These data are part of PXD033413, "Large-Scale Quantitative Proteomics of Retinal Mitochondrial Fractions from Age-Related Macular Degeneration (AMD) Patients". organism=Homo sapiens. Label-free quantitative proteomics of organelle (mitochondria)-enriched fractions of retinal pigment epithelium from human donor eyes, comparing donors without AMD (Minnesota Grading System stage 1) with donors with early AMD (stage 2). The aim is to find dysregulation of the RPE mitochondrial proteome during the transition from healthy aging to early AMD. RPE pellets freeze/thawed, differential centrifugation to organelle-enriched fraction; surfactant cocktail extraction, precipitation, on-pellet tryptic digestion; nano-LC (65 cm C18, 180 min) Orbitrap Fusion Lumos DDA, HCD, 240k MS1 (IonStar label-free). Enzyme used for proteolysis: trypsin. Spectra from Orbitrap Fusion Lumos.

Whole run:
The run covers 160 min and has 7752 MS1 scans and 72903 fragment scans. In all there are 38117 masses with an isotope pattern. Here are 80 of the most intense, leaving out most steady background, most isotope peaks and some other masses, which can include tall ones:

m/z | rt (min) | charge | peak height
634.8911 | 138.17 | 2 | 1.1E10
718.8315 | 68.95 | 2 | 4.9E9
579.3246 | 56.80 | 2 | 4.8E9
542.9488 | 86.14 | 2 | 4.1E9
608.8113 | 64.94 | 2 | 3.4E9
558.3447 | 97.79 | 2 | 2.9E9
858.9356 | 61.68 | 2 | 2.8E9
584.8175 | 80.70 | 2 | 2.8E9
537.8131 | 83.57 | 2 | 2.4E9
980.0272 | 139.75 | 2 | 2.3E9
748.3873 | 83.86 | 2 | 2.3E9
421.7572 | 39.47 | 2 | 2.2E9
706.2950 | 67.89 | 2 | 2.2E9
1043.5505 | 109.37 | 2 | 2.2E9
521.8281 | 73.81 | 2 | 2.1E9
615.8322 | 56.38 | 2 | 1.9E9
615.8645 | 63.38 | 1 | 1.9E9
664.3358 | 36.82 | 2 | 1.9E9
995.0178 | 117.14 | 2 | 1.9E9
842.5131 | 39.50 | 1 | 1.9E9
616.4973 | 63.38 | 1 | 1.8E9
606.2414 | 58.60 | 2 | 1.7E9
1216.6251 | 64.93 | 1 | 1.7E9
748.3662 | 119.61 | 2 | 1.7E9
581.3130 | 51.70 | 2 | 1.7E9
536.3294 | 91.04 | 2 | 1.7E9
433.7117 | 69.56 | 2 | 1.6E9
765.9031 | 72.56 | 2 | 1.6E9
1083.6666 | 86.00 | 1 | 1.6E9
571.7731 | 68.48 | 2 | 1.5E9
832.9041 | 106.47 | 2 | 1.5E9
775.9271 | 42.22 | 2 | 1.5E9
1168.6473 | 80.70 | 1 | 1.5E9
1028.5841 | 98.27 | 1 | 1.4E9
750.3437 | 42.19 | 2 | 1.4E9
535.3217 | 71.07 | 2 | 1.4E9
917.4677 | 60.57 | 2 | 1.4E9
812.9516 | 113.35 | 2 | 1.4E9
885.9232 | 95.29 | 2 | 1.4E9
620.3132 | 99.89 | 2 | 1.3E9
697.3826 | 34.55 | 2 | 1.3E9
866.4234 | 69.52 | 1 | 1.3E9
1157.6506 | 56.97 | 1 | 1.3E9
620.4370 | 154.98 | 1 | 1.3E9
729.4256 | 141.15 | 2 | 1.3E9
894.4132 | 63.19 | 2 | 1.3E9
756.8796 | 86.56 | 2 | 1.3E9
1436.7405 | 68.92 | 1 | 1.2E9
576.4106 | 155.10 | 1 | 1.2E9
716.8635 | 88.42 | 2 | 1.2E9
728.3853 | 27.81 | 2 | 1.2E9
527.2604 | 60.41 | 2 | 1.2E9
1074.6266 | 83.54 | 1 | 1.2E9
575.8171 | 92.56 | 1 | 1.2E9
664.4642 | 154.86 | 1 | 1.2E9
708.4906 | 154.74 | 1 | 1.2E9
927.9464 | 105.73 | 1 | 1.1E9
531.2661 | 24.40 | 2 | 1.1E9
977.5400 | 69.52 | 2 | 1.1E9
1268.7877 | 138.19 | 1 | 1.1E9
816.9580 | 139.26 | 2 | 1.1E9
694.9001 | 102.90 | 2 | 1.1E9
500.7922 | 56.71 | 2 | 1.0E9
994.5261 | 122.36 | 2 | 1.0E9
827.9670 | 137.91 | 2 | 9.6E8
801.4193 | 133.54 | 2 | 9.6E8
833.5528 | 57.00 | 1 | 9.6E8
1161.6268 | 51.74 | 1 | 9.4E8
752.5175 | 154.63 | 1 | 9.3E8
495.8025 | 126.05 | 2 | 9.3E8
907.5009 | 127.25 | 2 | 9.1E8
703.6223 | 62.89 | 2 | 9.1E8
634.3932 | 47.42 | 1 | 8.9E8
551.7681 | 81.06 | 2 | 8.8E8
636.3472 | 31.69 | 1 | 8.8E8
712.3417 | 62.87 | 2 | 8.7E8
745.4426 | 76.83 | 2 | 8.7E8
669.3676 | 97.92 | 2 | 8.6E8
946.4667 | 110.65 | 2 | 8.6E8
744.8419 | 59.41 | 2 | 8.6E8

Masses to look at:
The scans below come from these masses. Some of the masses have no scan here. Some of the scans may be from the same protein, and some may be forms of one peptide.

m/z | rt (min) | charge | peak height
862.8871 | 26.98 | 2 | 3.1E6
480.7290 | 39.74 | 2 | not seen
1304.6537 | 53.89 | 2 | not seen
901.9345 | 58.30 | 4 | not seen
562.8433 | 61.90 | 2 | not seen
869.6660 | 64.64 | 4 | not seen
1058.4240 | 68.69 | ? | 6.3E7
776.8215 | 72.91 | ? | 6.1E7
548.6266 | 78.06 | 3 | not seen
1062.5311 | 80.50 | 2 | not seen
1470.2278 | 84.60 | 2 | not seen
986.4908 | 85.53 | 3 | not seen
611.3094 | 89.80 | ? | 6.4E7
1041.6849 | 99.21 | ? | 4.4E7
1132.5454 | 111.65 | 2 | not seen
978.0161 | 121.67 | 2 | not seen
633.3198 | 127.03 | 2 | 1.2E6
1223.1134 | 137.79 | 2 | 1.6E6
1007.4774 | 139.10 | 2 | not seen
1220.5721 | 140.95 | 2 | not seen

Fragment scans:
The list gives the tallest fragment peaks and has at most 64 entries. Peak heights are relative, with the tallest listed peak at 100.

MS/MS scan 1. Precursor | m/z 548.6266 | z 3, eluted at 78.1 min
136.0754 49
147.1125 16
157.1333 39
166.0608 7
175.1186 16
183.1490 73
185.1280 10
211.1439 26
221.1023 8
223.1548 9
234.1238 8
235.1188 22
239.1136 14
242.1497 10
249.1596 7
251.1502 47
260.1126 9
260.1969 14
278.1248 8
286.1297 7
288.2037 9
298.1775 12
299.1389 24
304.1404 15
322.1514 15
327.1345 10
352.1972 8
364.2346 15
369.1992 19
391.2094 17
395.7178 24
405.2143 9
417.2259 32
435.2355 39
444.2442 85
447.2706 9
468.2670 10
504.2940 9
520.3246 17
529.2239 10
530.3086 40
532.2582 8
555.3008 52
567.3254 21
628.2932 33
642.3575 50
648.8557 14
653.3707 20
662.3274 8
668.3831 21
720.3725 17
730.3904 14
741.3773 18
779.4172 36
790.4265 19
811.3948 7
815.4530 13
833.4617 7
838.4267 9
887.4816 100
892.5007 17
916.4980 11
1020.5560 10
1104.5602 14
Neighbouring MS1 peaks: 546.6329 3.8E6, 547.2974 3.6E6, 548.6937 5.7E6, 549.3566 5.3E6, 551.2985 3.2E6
Peak annotations: y1 (175.1186); y3 (369.1992); y4 (468.2670); y5 (555.3008); y6 (668.3831); y7 (815.4530); y8 (916.4980); y10 (1104.5602)
Putative peptide: IGQQLGMTFISVGHR (probable, 90%)
Protein: Lysosomal cobalamin transporter ABCD4 (ABCD4, O14678)

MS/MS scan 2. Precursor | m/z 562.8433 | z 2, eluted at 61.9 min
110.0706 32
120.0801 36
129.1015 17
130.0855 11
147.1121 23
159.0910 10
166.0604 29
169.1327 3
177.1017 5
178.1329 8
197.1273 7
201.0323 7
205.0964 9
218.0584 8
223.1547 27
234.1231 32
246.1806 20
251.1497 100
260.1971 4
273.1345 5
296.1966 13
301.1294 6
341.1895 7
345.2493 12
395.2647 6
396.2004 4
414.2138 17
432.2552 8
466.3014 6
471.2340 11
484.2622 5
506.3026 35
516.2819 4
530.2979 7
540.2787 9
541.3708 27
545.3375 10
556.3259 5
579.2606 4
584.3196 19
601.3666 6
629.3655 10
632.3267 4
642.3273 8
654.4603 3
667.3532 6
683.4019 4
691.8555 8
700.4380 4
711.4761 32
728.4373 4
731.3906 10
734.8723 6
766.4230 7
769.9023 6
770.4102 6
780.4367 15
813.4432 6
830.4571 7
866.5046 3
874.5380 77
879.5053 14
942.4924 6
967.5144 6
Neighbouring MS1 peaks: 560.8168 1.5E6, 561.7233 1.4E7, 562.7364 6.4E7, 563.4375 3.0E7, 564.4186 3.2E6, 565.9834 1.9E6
Peak annotations: imm(H) (110.0706); y1-H2O (129.1015); y1-NH3 (130.0855); y1 (147.1121); int. PV-CO (169.1327); int. PV (197.1273); a2 (223.1547); y2 (246.1806); b2 (251.1497); int. HY-CO (273.1345); int. PVV (296.1966); int. HY (301.1294); b6++ (341.1895); y3 (345.2493); int. PVVV (395.2647); b3-H2O (396.2004); b3 (414.2138); b4 (471.2340); y9++ (506.3026); y5 (541.3708); a5 (556.3259); b5 (584.3196); y6 (654.4603); y7 (711.4761); b7 (780.4367); y8 (874.5380); b8 (879.5053)
Putative peptide: LHYGLPVVVK (confident, 99%)
Protein: Catenin beta-1 (CTNNB1, P35222)

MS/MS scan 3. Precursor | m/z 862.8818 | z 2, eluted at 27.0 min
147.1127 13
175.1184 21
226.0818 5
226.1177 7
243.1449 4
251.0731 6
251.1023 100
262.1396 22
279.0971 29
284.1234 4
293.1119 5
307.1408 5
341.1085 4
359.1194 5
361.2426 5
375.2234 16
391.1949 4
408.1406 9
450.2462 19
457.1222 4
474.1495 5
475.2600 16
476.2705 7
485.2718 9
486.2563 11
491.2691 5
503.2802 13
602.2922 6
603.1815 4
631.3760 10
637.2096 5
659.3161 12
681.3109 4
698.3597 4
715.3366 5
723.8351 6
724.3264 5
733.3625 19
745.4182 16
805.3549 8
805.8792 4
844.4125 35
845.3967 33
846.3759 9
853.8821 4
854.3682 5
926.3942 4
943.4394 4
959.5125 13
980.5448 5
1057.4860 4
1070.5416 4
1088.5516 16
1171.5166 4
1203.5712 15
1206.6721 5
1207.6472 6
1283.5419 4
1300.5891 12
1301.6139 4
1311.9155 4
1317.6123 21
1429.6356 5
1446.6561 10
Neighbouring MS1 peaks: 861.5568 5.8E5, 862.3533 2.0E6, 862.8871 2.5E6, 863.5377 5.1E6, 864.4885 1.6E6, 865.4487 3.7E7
Peak annotations: y1 (147.1127); int. NK (243.1449); a2 (251.1023); y2 (262.1396); b2 (279.0971); int. YE (293.1119); int. END-H2O (341.1085); int. END (359.1194); y3 (375.2234); b3 (408.1406); y4-H2O (485.2718); y4-NH3 (486.2563); y4 (503.2802); y10++ (602.2922); y5 (631.3760); b5 (637.2096); y11++ (659.3161); y12++ (723.8351); y6 (745.4182); p-H2O++ (853.8821); p-NH3++ (854.3682); y8 (959.5125); y9-H2O (1070.5416); y9 (1088.5516); y10 (1203.5712); y11-NH3 (1300.5891); y11 (1317.6123); y12-NH3 (1429.6356); y12 (1446.6561)
Putative peptide: DYENDEDVNKQLDK (confident, 99%)
Protein: Trafficking protein particle complex subunit 3 (TRAPPC3, O43617)

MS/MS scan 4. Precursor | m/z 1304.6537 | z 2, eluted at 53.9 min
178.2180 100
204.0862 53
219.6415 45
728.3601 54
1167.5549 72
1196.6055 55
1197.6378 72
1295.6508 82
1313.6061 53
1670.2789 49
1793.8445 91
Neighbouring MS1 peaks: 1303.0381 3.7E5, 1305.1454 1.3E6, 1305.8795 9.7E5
Peak annotations: y7 (728.3601); b20++ (1167.5549); p-H2O++ (1295.6508); y12 (1313.6061); y16 (1793.8445)
Putative peptide: ARPEFTLPVHFYGHVEHTSQGAK (possible, 60%) or something else (possible, 40%)
Protein: Glycogen phosphorylase, muscle form (PYGM, P11217), if the peptide is right

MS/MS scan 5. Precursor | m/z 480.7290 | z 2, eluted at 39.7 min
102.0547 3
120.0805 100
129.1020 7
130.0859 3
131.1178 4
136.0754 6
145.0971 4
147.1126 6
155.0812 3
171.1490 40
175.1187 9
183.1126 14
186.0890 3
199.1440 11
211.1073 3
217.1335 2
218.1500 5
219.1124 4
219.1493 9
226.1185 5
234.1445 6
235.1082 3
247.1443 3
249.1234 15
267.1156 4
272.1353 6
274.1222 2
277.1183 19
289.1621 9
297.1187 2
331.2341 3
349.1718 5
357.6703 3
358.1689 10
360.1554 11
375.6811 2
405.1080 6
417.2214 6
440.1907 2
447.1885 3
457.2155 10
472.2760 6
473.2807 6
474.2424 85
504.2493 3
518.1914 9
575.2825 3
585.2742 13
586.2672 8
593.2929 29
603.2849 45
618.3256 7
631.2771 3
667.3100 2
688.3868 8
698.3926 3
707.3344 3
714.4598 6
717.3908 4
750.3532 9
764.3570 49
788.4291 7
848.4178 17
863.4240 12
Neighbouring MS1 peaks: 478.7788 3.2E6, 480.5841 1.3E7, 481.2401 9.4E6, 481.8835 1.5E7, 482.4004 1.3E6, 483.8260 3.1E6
Peak annotations: imm(E) (102.0547); imm(F) (120.0805); y1 (175.1187); a2 (183.1126); int. GQ (186.0890); b2 (211.1073); int. VF-CO (219.1493); int. VF (247.1443); int. FE-CO (249.1234); y2-NH3 (272.1353); int. FE (277.1183); y2 (289.1621); y6++ (375.6811); y3 (417.2214); y4-NH3 (457.2155); y4 (474.2424); y5-H2O (585.2742); y5 (603.2849); y6 (750.3532)
Putative peptide: (pyro)-QVFEGQNR (confident, 99%)
Protein: Protein ERGIC-53 (LMAN1, P49257)

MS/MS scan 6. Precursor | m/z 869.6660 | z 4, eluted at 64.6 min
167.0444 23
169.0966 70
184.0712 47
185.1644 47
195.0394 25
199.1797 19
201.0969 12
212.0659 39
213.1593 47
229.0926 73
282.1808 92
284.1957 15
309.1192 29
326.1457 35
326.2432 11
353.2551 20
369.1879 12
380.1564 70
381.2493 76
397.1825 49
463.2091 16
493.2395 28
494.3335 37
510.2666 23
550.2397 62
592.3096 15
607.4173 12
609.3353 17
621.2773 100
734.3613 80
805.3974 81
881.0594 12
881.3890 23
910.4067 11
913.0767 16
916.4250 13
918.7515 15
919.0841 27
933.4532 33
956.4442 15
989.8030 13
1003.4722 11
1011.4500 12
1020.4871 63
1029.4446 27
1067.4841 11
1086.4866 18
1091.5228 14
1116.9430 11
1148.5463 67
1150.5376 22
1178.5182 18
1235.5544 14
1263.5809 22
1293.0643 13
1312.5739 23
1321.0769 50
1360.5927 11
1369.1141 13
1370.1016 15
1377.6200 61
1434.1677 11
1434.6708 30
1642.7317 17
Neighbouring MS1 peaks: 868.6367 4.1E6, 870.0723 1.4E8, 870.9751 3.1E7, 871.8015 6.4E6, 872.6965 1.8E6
Peak annotations: int. PA (169.0966); int. IV-CO (185.1644); a2 (201.0969); b2-NH3 (212.0659); int. IV (213.1593); b2 (229.0926); int. PAI (282.1808); int. AIV (284.1957); b3-NH3 (309.1192); b3 (326.1457); int. IVI (326.2432); a4 (369.1879); b4-NH3 (380.1564); int. PAIV (381.2493); b4 (397.1825); y3 (463.2091); b5-NH3 (493.2395); int. PAIVI (494.3335); b5 (510.2666); y4 (550.2397); b6-NH3 (592.3096); int. PAIVII (607.4173); b6 (609.3353); y5 (621.2773); y6 (734.3613); y7 (805.3974); y24+++ (881.0594); y24+++ isotope (881.3890); y8-NH3 (916.4250); y25+++ (918.7515); y25+++ isotope (919.0841); y8 (933.4532); y26+++ (956.4442); y9 (1020.4871); y18++ (1029.4446); y10 (1091.5228); y11 (1148.5463); y21++ (1178.5182); y22++ (1235.5544); y12 (1263.5809); y24-NH3++ (1312.5739); y24++ (1321.0769); y13-NH3 (1360.5927); y25-NH3++ (1369.1141); y13 (1377.6200); y26++ (1434.1677); y26++ isotope (1434.6708); y15 (1642.7317)
Putative peptide: NNPAIVIIGNNGQIHYDHQNDGASQALASC(cam)QR (confident, 99%)
Protein: Protein ERGIC-53 (LMAN1, P49257)

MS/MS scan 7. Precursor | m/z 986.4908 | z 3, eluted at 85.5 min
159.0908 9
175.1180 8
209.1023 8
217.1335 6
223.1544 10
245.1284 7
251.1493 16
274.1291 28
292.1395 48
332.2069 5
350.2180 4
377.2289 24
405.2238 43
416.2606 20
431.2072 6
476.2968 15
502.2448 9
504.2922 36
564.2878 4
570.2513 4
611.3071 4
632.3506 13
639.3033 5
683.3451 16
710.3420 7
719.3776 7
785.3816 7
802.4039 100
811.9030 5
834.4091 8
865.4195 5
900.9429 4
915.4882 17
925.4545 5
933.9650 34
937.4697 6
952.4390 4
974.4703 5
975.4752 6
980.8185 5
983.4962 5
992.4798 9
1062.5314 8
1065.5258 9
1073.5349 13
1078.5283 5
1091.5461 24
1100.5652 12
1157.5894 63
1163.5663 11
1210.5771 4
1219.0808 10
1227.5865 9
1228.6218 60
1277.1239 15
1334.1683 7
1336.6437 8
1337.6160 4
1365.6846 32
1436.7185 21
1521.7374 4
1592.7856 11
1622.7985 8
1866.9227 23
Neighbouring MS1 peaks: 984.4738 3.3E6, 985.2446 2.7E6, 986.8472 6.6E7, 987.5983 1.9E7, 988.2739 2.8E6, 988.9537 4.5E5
Peak annotations: imm(W) (159.0908); y1 (175.1180); int. AH (209.1023); int. PF-CO (217.1335); int. HL-CO (223.1544); int. PF (245.1284); int. HL (251.1493); b3-H2O (274.1291); b3 (292.1395); int. HLV (350.2180); a4 (377.2289); b4 (405.2238); y3 (416.2606); int. PFW (431.2072); a5 (476.2968); int. PFWA (502.2448); b5 (504.2922); b6 (632.3506); int. PFWAH (639.3033); y13++ (683.3451); int. PFWAHA (710.3420); b7 (719.3776); y7-NH3 (785.3816); y7 (802.4039); y15++ (811.9030); b8 (834.4091); b16++ (865.4195); b17++ (900.9429); y8 (915.4882); y17-NH3++ (925.4545); y17++ (933.9650); b10-H2O (974.4703); p-NH3+++ (980.8185); y18++ (983.4962); b10 (992.4798); y20++ (1062.5314); b11-H2O (1073.5349); b21++ (1078.5283); b11 (1091.5461); y10 (1100.5652); y11 (1157.5894); y22++ (1163.5663); y23-NH3++ (1219.0808); y23++ (1227.5865); y12 (1228.6218); y24++ (1277.1239); y13 (1365.6846); y14 (1436.7185); b14 (1521.7374); b15 (1592.7856); y15 (1622.7985); y17 (1866.9227)
Putative peptide: GPHLVQSDGTVPFWAHAGNAIPSSDQIR (confident, 99%)
Protein: Protein ERGIC-53 (LMAN1, P49257)

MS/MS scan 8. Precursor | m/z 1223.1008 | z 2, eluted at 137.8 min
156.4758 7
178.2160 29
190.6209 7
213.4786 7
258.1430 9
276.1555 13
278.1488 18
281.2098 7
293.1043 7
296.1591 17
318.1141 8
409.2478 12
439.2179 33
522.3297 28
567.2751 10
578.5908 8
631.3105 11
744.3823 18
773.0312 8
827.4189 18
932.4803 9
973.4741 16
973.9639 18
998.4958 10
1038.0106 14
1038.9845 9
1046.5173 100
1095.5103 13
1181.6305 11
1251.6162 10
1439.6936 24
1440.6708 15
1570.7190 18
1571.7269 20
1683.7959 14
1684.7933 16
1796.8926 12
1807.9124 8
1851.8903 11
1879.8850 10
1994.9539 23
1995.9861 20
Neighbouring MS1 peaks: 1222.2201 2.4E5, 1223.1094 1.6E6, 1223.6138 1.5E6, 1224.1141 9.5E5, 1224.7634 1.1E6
Peak annotations: y2-H2O (258.1430); y2 (276.1555); int. PPT-H2O (278.1488); int. PPT (296.1591); y3 (439.2179); int. PPTLL (522.3297); y4 (567.2751); b6-H2O (631.3105); b7-H2O (744.3823); y18-NH3++ (1038.0106); y18++ (1046.5173); y9 (1095.5103); y10 (1251.6162); y12 (1439.6936); y13 (1570.7190); y13 isotope (1571.7269); y14 (1683.7959); y14 isotope (1684.7933); y15 (1796.8926); b16 (1807.9124); y17 (1994.9539)
Putative peptide: (pyro)-QEIPPTLLMGMRPLC(cam)SAQYEK (confident, 99%)
Protein: Palmitoyl thioesterase CPT1C (CPT1C, Q8TCG5)

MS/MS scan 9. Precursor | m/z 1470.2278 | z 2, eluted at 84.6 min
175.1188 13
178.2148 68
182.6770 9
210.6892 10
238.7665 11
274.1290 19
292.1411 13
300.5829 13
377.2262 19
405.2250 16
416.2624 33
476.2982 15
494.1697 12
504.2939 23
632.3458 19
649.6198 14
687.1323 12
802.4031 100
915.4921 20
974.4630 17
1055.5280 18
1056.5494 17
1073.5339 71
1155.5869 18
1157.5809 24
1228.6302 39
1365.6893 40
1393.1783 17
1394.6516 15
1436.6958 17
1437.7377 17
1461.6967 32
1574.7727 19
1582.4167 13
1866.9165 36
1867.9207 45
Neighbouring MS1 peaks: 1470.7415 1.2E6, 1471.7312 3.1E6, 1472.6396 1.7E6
Compared with scan 7, the neutral mass is about 18.01 Da lighter. Recurring here: scan 7's y3, y7, y8, y11, y12, y13, y14 and y17. Moved by the same mass: scan 7's b10 to 974.4630, b11 to 1073.5339, b15 to 1574.7727.
Peak annotations: y1 (175.1188); b3-H2O (274.1290); b3 (292.1411); a4 (377.2262); b4 (405.2250); y3 (416.2624); a5 (476.2982); b5 (504.2939); b6 (632.3458); y7 (802.4031); y8 (915.4921); b10 (974.4630); b11-H2O (1055.5280); b11 (1073.5339); y11 (1157.5809); y12 (1228.6302); y13 (1365.6893); y26++ (1393.1783); y14 (1436.6958); p-NH3++ (1461.6967); b15 (1574.7727); y17 (1866.9165); y17 isotope (1867.9207)
Putative peptide: GPHLVQSD(-h2o)GTVPFWAHAGNAIPSSDQIR (possible, 55%) or GPHLVQSDGT(-h2o)VPFWAHAGNAIPSSDQIR (unlikely, 20%) or GPHLVQS(-h2o)DGTVPFWAHAGNAIPSSDQIR (unlikely, 15%)
Protein: Protein ERGIC-53 (LMAN1, P49257)

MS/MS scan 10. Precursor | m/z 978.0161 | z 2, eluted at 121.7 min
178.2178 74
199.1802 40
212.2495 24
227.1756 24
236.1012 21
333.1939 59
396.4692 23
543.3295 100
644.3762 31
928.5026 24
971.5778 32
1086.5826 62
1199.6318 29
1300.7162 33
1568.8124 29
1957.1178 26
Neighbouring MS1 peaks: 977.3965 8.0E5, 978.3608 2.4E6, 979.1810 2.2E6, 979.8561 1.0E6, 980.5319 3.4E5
Peak annotations: a2 (199.1802); b2 (227.1756); y2 (333.1939); y4 (543.3295); y5 (644.3762); y9 (1086.5826); y11 (1300.7162)
Putative peptide: LIC(cam)GPNTIDVEVTPIWK (probable, 90%)
Protein: Probable cation-transporting ATPase 13A4 (ATP13A4, Q4VNC1)

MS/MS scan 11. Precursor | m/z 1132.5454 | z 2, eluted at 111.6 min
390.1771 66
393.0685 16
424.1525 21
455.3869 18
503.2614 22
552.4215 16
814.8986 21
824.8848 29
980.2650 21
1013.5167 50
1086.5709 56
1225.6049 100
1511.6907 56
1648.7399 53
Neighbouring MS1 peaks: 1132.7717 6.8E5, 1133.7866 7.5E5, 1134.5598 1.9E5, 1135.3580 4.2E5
Peak annotations: b3 (390.1771); b4 (503.2614); y14++ (824.8848); y8 (1013.5167); y10 (1225.6049); y13 (1511.6907); y14 (1648.7399)
Putative peptide: NFQIIHGNDPDYIVMQFGR (probable, 90%)
Protein: Tubby protein homolog (TUB, P50607)

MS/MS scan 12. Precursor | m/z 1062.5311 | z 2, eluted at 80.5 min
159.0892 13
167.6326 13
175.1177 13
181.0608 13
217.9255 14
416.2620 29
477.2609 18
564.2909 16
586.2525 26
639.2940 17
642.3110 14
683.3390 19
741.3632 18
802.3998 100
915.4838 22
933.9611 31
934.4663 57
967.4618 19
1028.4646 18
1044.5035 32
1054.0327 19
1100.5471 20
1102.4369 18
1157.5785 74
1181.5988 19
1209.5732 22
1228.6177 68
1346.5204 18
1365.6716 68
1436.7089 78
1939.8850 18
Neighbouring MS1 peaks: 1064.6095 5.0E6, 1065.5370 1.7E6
Against scan 7, this peptide measures about 833.40 Da lighter. The peaks in common include scan 7's y8, y10, y11, y12, y13, y13++, y14 and y17++.
Peak annotations: imm(W) (159.0892); y1 (175.1177); y3 (416.2620); int. PFWAH (639.2940); y13++ (683.3390); b7-H2O (741.3632); y7 (802.3998); y8 (915.4838); y17++ (933.9611); y17++ isotope (934.4663); b9 (967.4618); y10 (1100.5471); y11 (1157.5785); b12 (1209.5732); y12 (1228.6177); y13 (1365.6716); y14 (1436.7089)
Putative peptide: GTVPFWAHAGNAIPSSDQIR (probable, 90%)
Protein: Protein ERGIC-53 (LMAN1, P49257)

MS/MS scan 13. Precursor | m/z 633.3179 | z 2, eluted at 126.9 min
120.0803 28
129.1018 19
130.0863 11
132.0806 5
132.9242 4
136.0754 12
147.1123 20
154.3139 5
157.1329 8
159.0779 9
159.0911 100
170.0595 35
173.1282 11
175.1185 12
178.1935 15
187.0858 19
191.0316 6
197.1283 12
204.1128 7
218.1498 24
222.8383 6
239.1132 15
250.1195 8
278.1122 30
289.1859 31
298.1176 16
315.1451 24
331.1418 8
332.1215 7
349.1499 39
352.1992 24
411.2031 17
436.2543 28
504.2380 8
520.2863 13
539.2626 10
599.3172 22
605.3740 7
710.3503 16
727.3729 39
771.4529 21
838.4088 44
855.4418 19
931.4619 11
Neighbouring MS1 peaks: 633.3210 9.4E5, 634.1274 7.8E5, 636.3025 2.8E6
Peak annotations: imm(F) (120.0803); y1-H2O (129.1018); y1-NH3 (130.0863); imm(Y) (136.0754); y1 (147.1123); imm(W) (159.0911); a2 (197.1283); y2 (218.1498); y3 (289.1859); int. WQ (315.1451); b3 (411.2031); y4 (436.2543); b4 (539.2626); y5 (599.3172); y6-NH3 (710.3503); y6 (727.3729); y7-NH3 (838.4088); y7 (855.4418)
Putative peptide: (pyro)-QIWQQYFAAK (confident, 98%)
Protein: ATP synthase mitochondrial F1 complex assembly factor 1 (ATPAF1, Q5TC12)

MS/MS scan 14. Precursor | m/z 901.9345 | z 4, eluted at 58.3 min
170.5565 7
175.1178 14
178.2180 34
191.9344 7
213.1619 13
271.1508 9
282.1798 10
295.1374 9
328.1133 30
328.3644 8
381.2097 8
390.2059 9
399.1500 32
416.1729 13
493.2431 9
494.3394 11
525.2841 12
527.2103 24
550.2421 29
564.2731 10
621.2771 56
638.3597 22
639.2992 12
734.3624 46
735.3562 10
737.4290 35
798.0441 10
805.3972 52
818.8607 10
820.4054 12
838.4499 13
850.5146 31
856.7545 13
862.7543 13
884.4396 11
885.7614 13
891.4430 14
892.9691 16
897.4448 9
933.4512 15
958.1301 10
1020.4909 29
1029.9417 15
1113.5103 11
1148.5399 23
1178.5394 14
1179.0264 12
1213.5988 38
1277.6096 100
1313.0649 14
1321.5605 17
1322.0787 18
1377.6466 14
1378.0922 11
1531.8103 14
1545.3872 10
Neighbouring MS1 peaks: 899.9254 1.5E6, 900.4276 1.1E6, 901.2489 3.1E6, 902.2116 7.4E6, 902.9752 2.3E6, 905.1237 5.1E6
Peak annotations: y1 (175.1178); int. IV (213.1619); int. PAI (282.1798); b5 (525.2841); y4 (550.2421); y5 (621.2771); b6 (638.3597); y6 (734.3624); b7 (737.4290); y7 (805.3972); b8 (850.5146); b25+++ (891.4430); p-H2O++++ (897.4448); y8 (933.4512); y9 (1020.4909); y18++ (1029.9417); y11 (1148.5399); y21++ (1179.0264); y24-NH3++ (1313.0649); y24++ (1321.5605); y25++ (1378.0922)
Putative peptide: KNNPAIVIIGNNGQIHYDHQN(deam)DGASQALASC(cam)QR (possible, 40%) or KNNPAIVIIGNN(deam)GQIHYDHQNDGASQALASC(cam)QR (unlikely, 30%) or KNNPAIVIIGNNGQIHYDHQ(deam)NDGASQALASC(cam)QR (unlikely, 10%) or something else (unlikely, 20%)
Protein: Protein ERGIC-53 (LMAN1, P49257)

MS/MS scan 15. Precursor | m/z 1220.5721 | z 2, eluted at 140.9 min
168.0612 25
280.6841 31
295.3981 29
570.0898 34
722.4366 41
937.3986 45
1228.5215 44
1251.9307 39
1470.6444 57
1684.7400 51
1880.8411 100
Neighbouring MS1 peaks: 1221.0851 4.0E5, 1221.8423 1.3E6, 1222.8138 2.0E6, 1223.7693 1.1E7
Peak annotations: y7 (937.3986); y9 (1228.5215); y11 (1470.6444); y13 (1684.7400)
Putative peptide: GFLNQPVDVELYQGLWDMC(cam)R (probable, 90%)
Protein: Claudin-23 (CLDN23, Q96B33)

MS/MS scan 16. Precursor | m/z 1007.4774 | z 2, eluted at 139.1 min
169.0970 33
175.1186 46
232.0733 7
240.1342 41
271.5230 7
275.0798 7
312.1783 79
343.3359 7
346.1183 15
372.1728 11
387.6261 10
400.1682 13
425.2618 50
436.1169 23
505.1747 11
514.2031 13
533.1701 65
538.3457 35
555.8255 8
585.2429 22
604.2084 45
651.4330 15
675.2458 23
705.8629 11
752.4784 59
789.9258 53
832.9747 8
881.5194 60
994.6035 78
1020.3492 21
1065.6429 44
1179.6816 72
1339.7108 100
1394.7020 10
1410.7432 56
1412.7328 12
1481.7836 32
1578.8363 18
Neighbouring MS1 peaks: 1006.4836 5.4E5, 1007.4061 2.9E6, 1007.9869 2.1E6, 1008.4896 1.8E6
Peak annotations: int. PA (169.0970); y1 (175.1186); int. AC(cam) (232.0733); int. PAA (240.1342); int. C(cam)N (275.0798); y2 (312.1783); int. AC(cam)N (346.1183); y3 (425.2618); b3 (436.1169); a4 (505.1747); b4 (533.1701); y4 (538.3457); int. PAAC(cam)NA (585.2429); b5 (604.2084); y5 (651.4330); b6 (675.2458); y6 (752.4784); y14++ (789.9258); y7 (881.5194); y8 (994.6035); b9 (1020.3492); y9 (1065.6429); y10 (1179.6816); y11 (1339.7108); y12 (1410.7432); y13 (1481.7836); y14 (1578.8363)
Putative peptide: C(pyrocam)EYPAAC(cam)NALETLLIHR (likely, 70%) or something else (unlikely, 30%)
Protein: Delta-1-pyrroline-5-carboxylate synthase (ALDH18A1, P54886), if the peptide is right

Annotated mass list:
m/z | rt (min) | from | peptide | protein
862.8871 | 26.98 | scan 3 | DYENDEDVNKQLDK | TRAPPC3
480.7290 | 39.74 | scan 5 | (pyro)-QVFEGQNR | LMAN1
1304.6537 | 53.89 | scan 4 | ARPEFTLPVHFYGHVEHTSQGAK (uncertain) | PYGM, if the peptide is right
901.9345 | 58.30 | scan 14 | KNNPAIVIIGNNGQIHYDHQN(deam)DGASQALASC(cam)QR (site uncertain) | LMAN1
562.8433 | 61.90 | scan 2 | LHYGLPVVVK | CTNNB1
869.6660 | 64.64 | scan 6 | NNPAIVIIGNNGQIHYDHQNDGASQALASC(cam)QR | LMAN1
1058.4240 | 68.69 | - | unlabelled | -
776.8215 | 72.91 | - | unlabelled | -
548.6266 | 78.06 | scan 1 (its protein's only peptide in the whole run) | IGQQLGMTFISVGHR | ABCD4 (rests on one peptide)
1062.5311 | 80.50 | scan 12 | GTVPFWAHAGNAIPSSDQIR | LMAN1
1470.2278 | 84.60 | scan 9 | GPHLVQSD(-h2o)GTVPFWAHAGNAIPSSDQIR (site uncertain) | LMAN1
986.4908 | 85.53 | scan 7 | GPHLVQSDGTVPFWAHAGNAIPSSDQIR | LMAN1
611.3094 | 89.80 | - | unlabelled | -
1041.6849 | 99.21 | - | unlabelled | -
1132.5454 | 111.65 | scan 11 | NFQIIHGNDPDYIVMQFGR | TUB
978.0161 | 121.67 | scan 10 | LIC(cam)GPNTIDVEVTPIWK | ATP13A4
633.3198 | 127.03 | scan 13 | (pyro)-QIWQQYFAAK | ATPAF1
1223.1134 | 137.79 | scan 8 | (pyro)-QEIPPTLLMGMRPLC(cam)SAQYEK | CPT1C
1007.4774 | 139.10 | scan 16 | C(pyrocam)EYPAAC(cam)NALETLLIHR (uncertain) | ALDH18A1, if the peptide is right
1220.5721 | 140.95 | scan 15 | GFLNQPVDVELYQGLWDMC(cam)R | CLDN23

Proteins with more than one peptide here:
- Scans 5, 6, 7, 9, 12 and 14: 5 peptides of Protein ERGIC-53 (LMAN1, P49257). These scans cover residues 54-81, 160-192 and 333-340 of its 510 residues.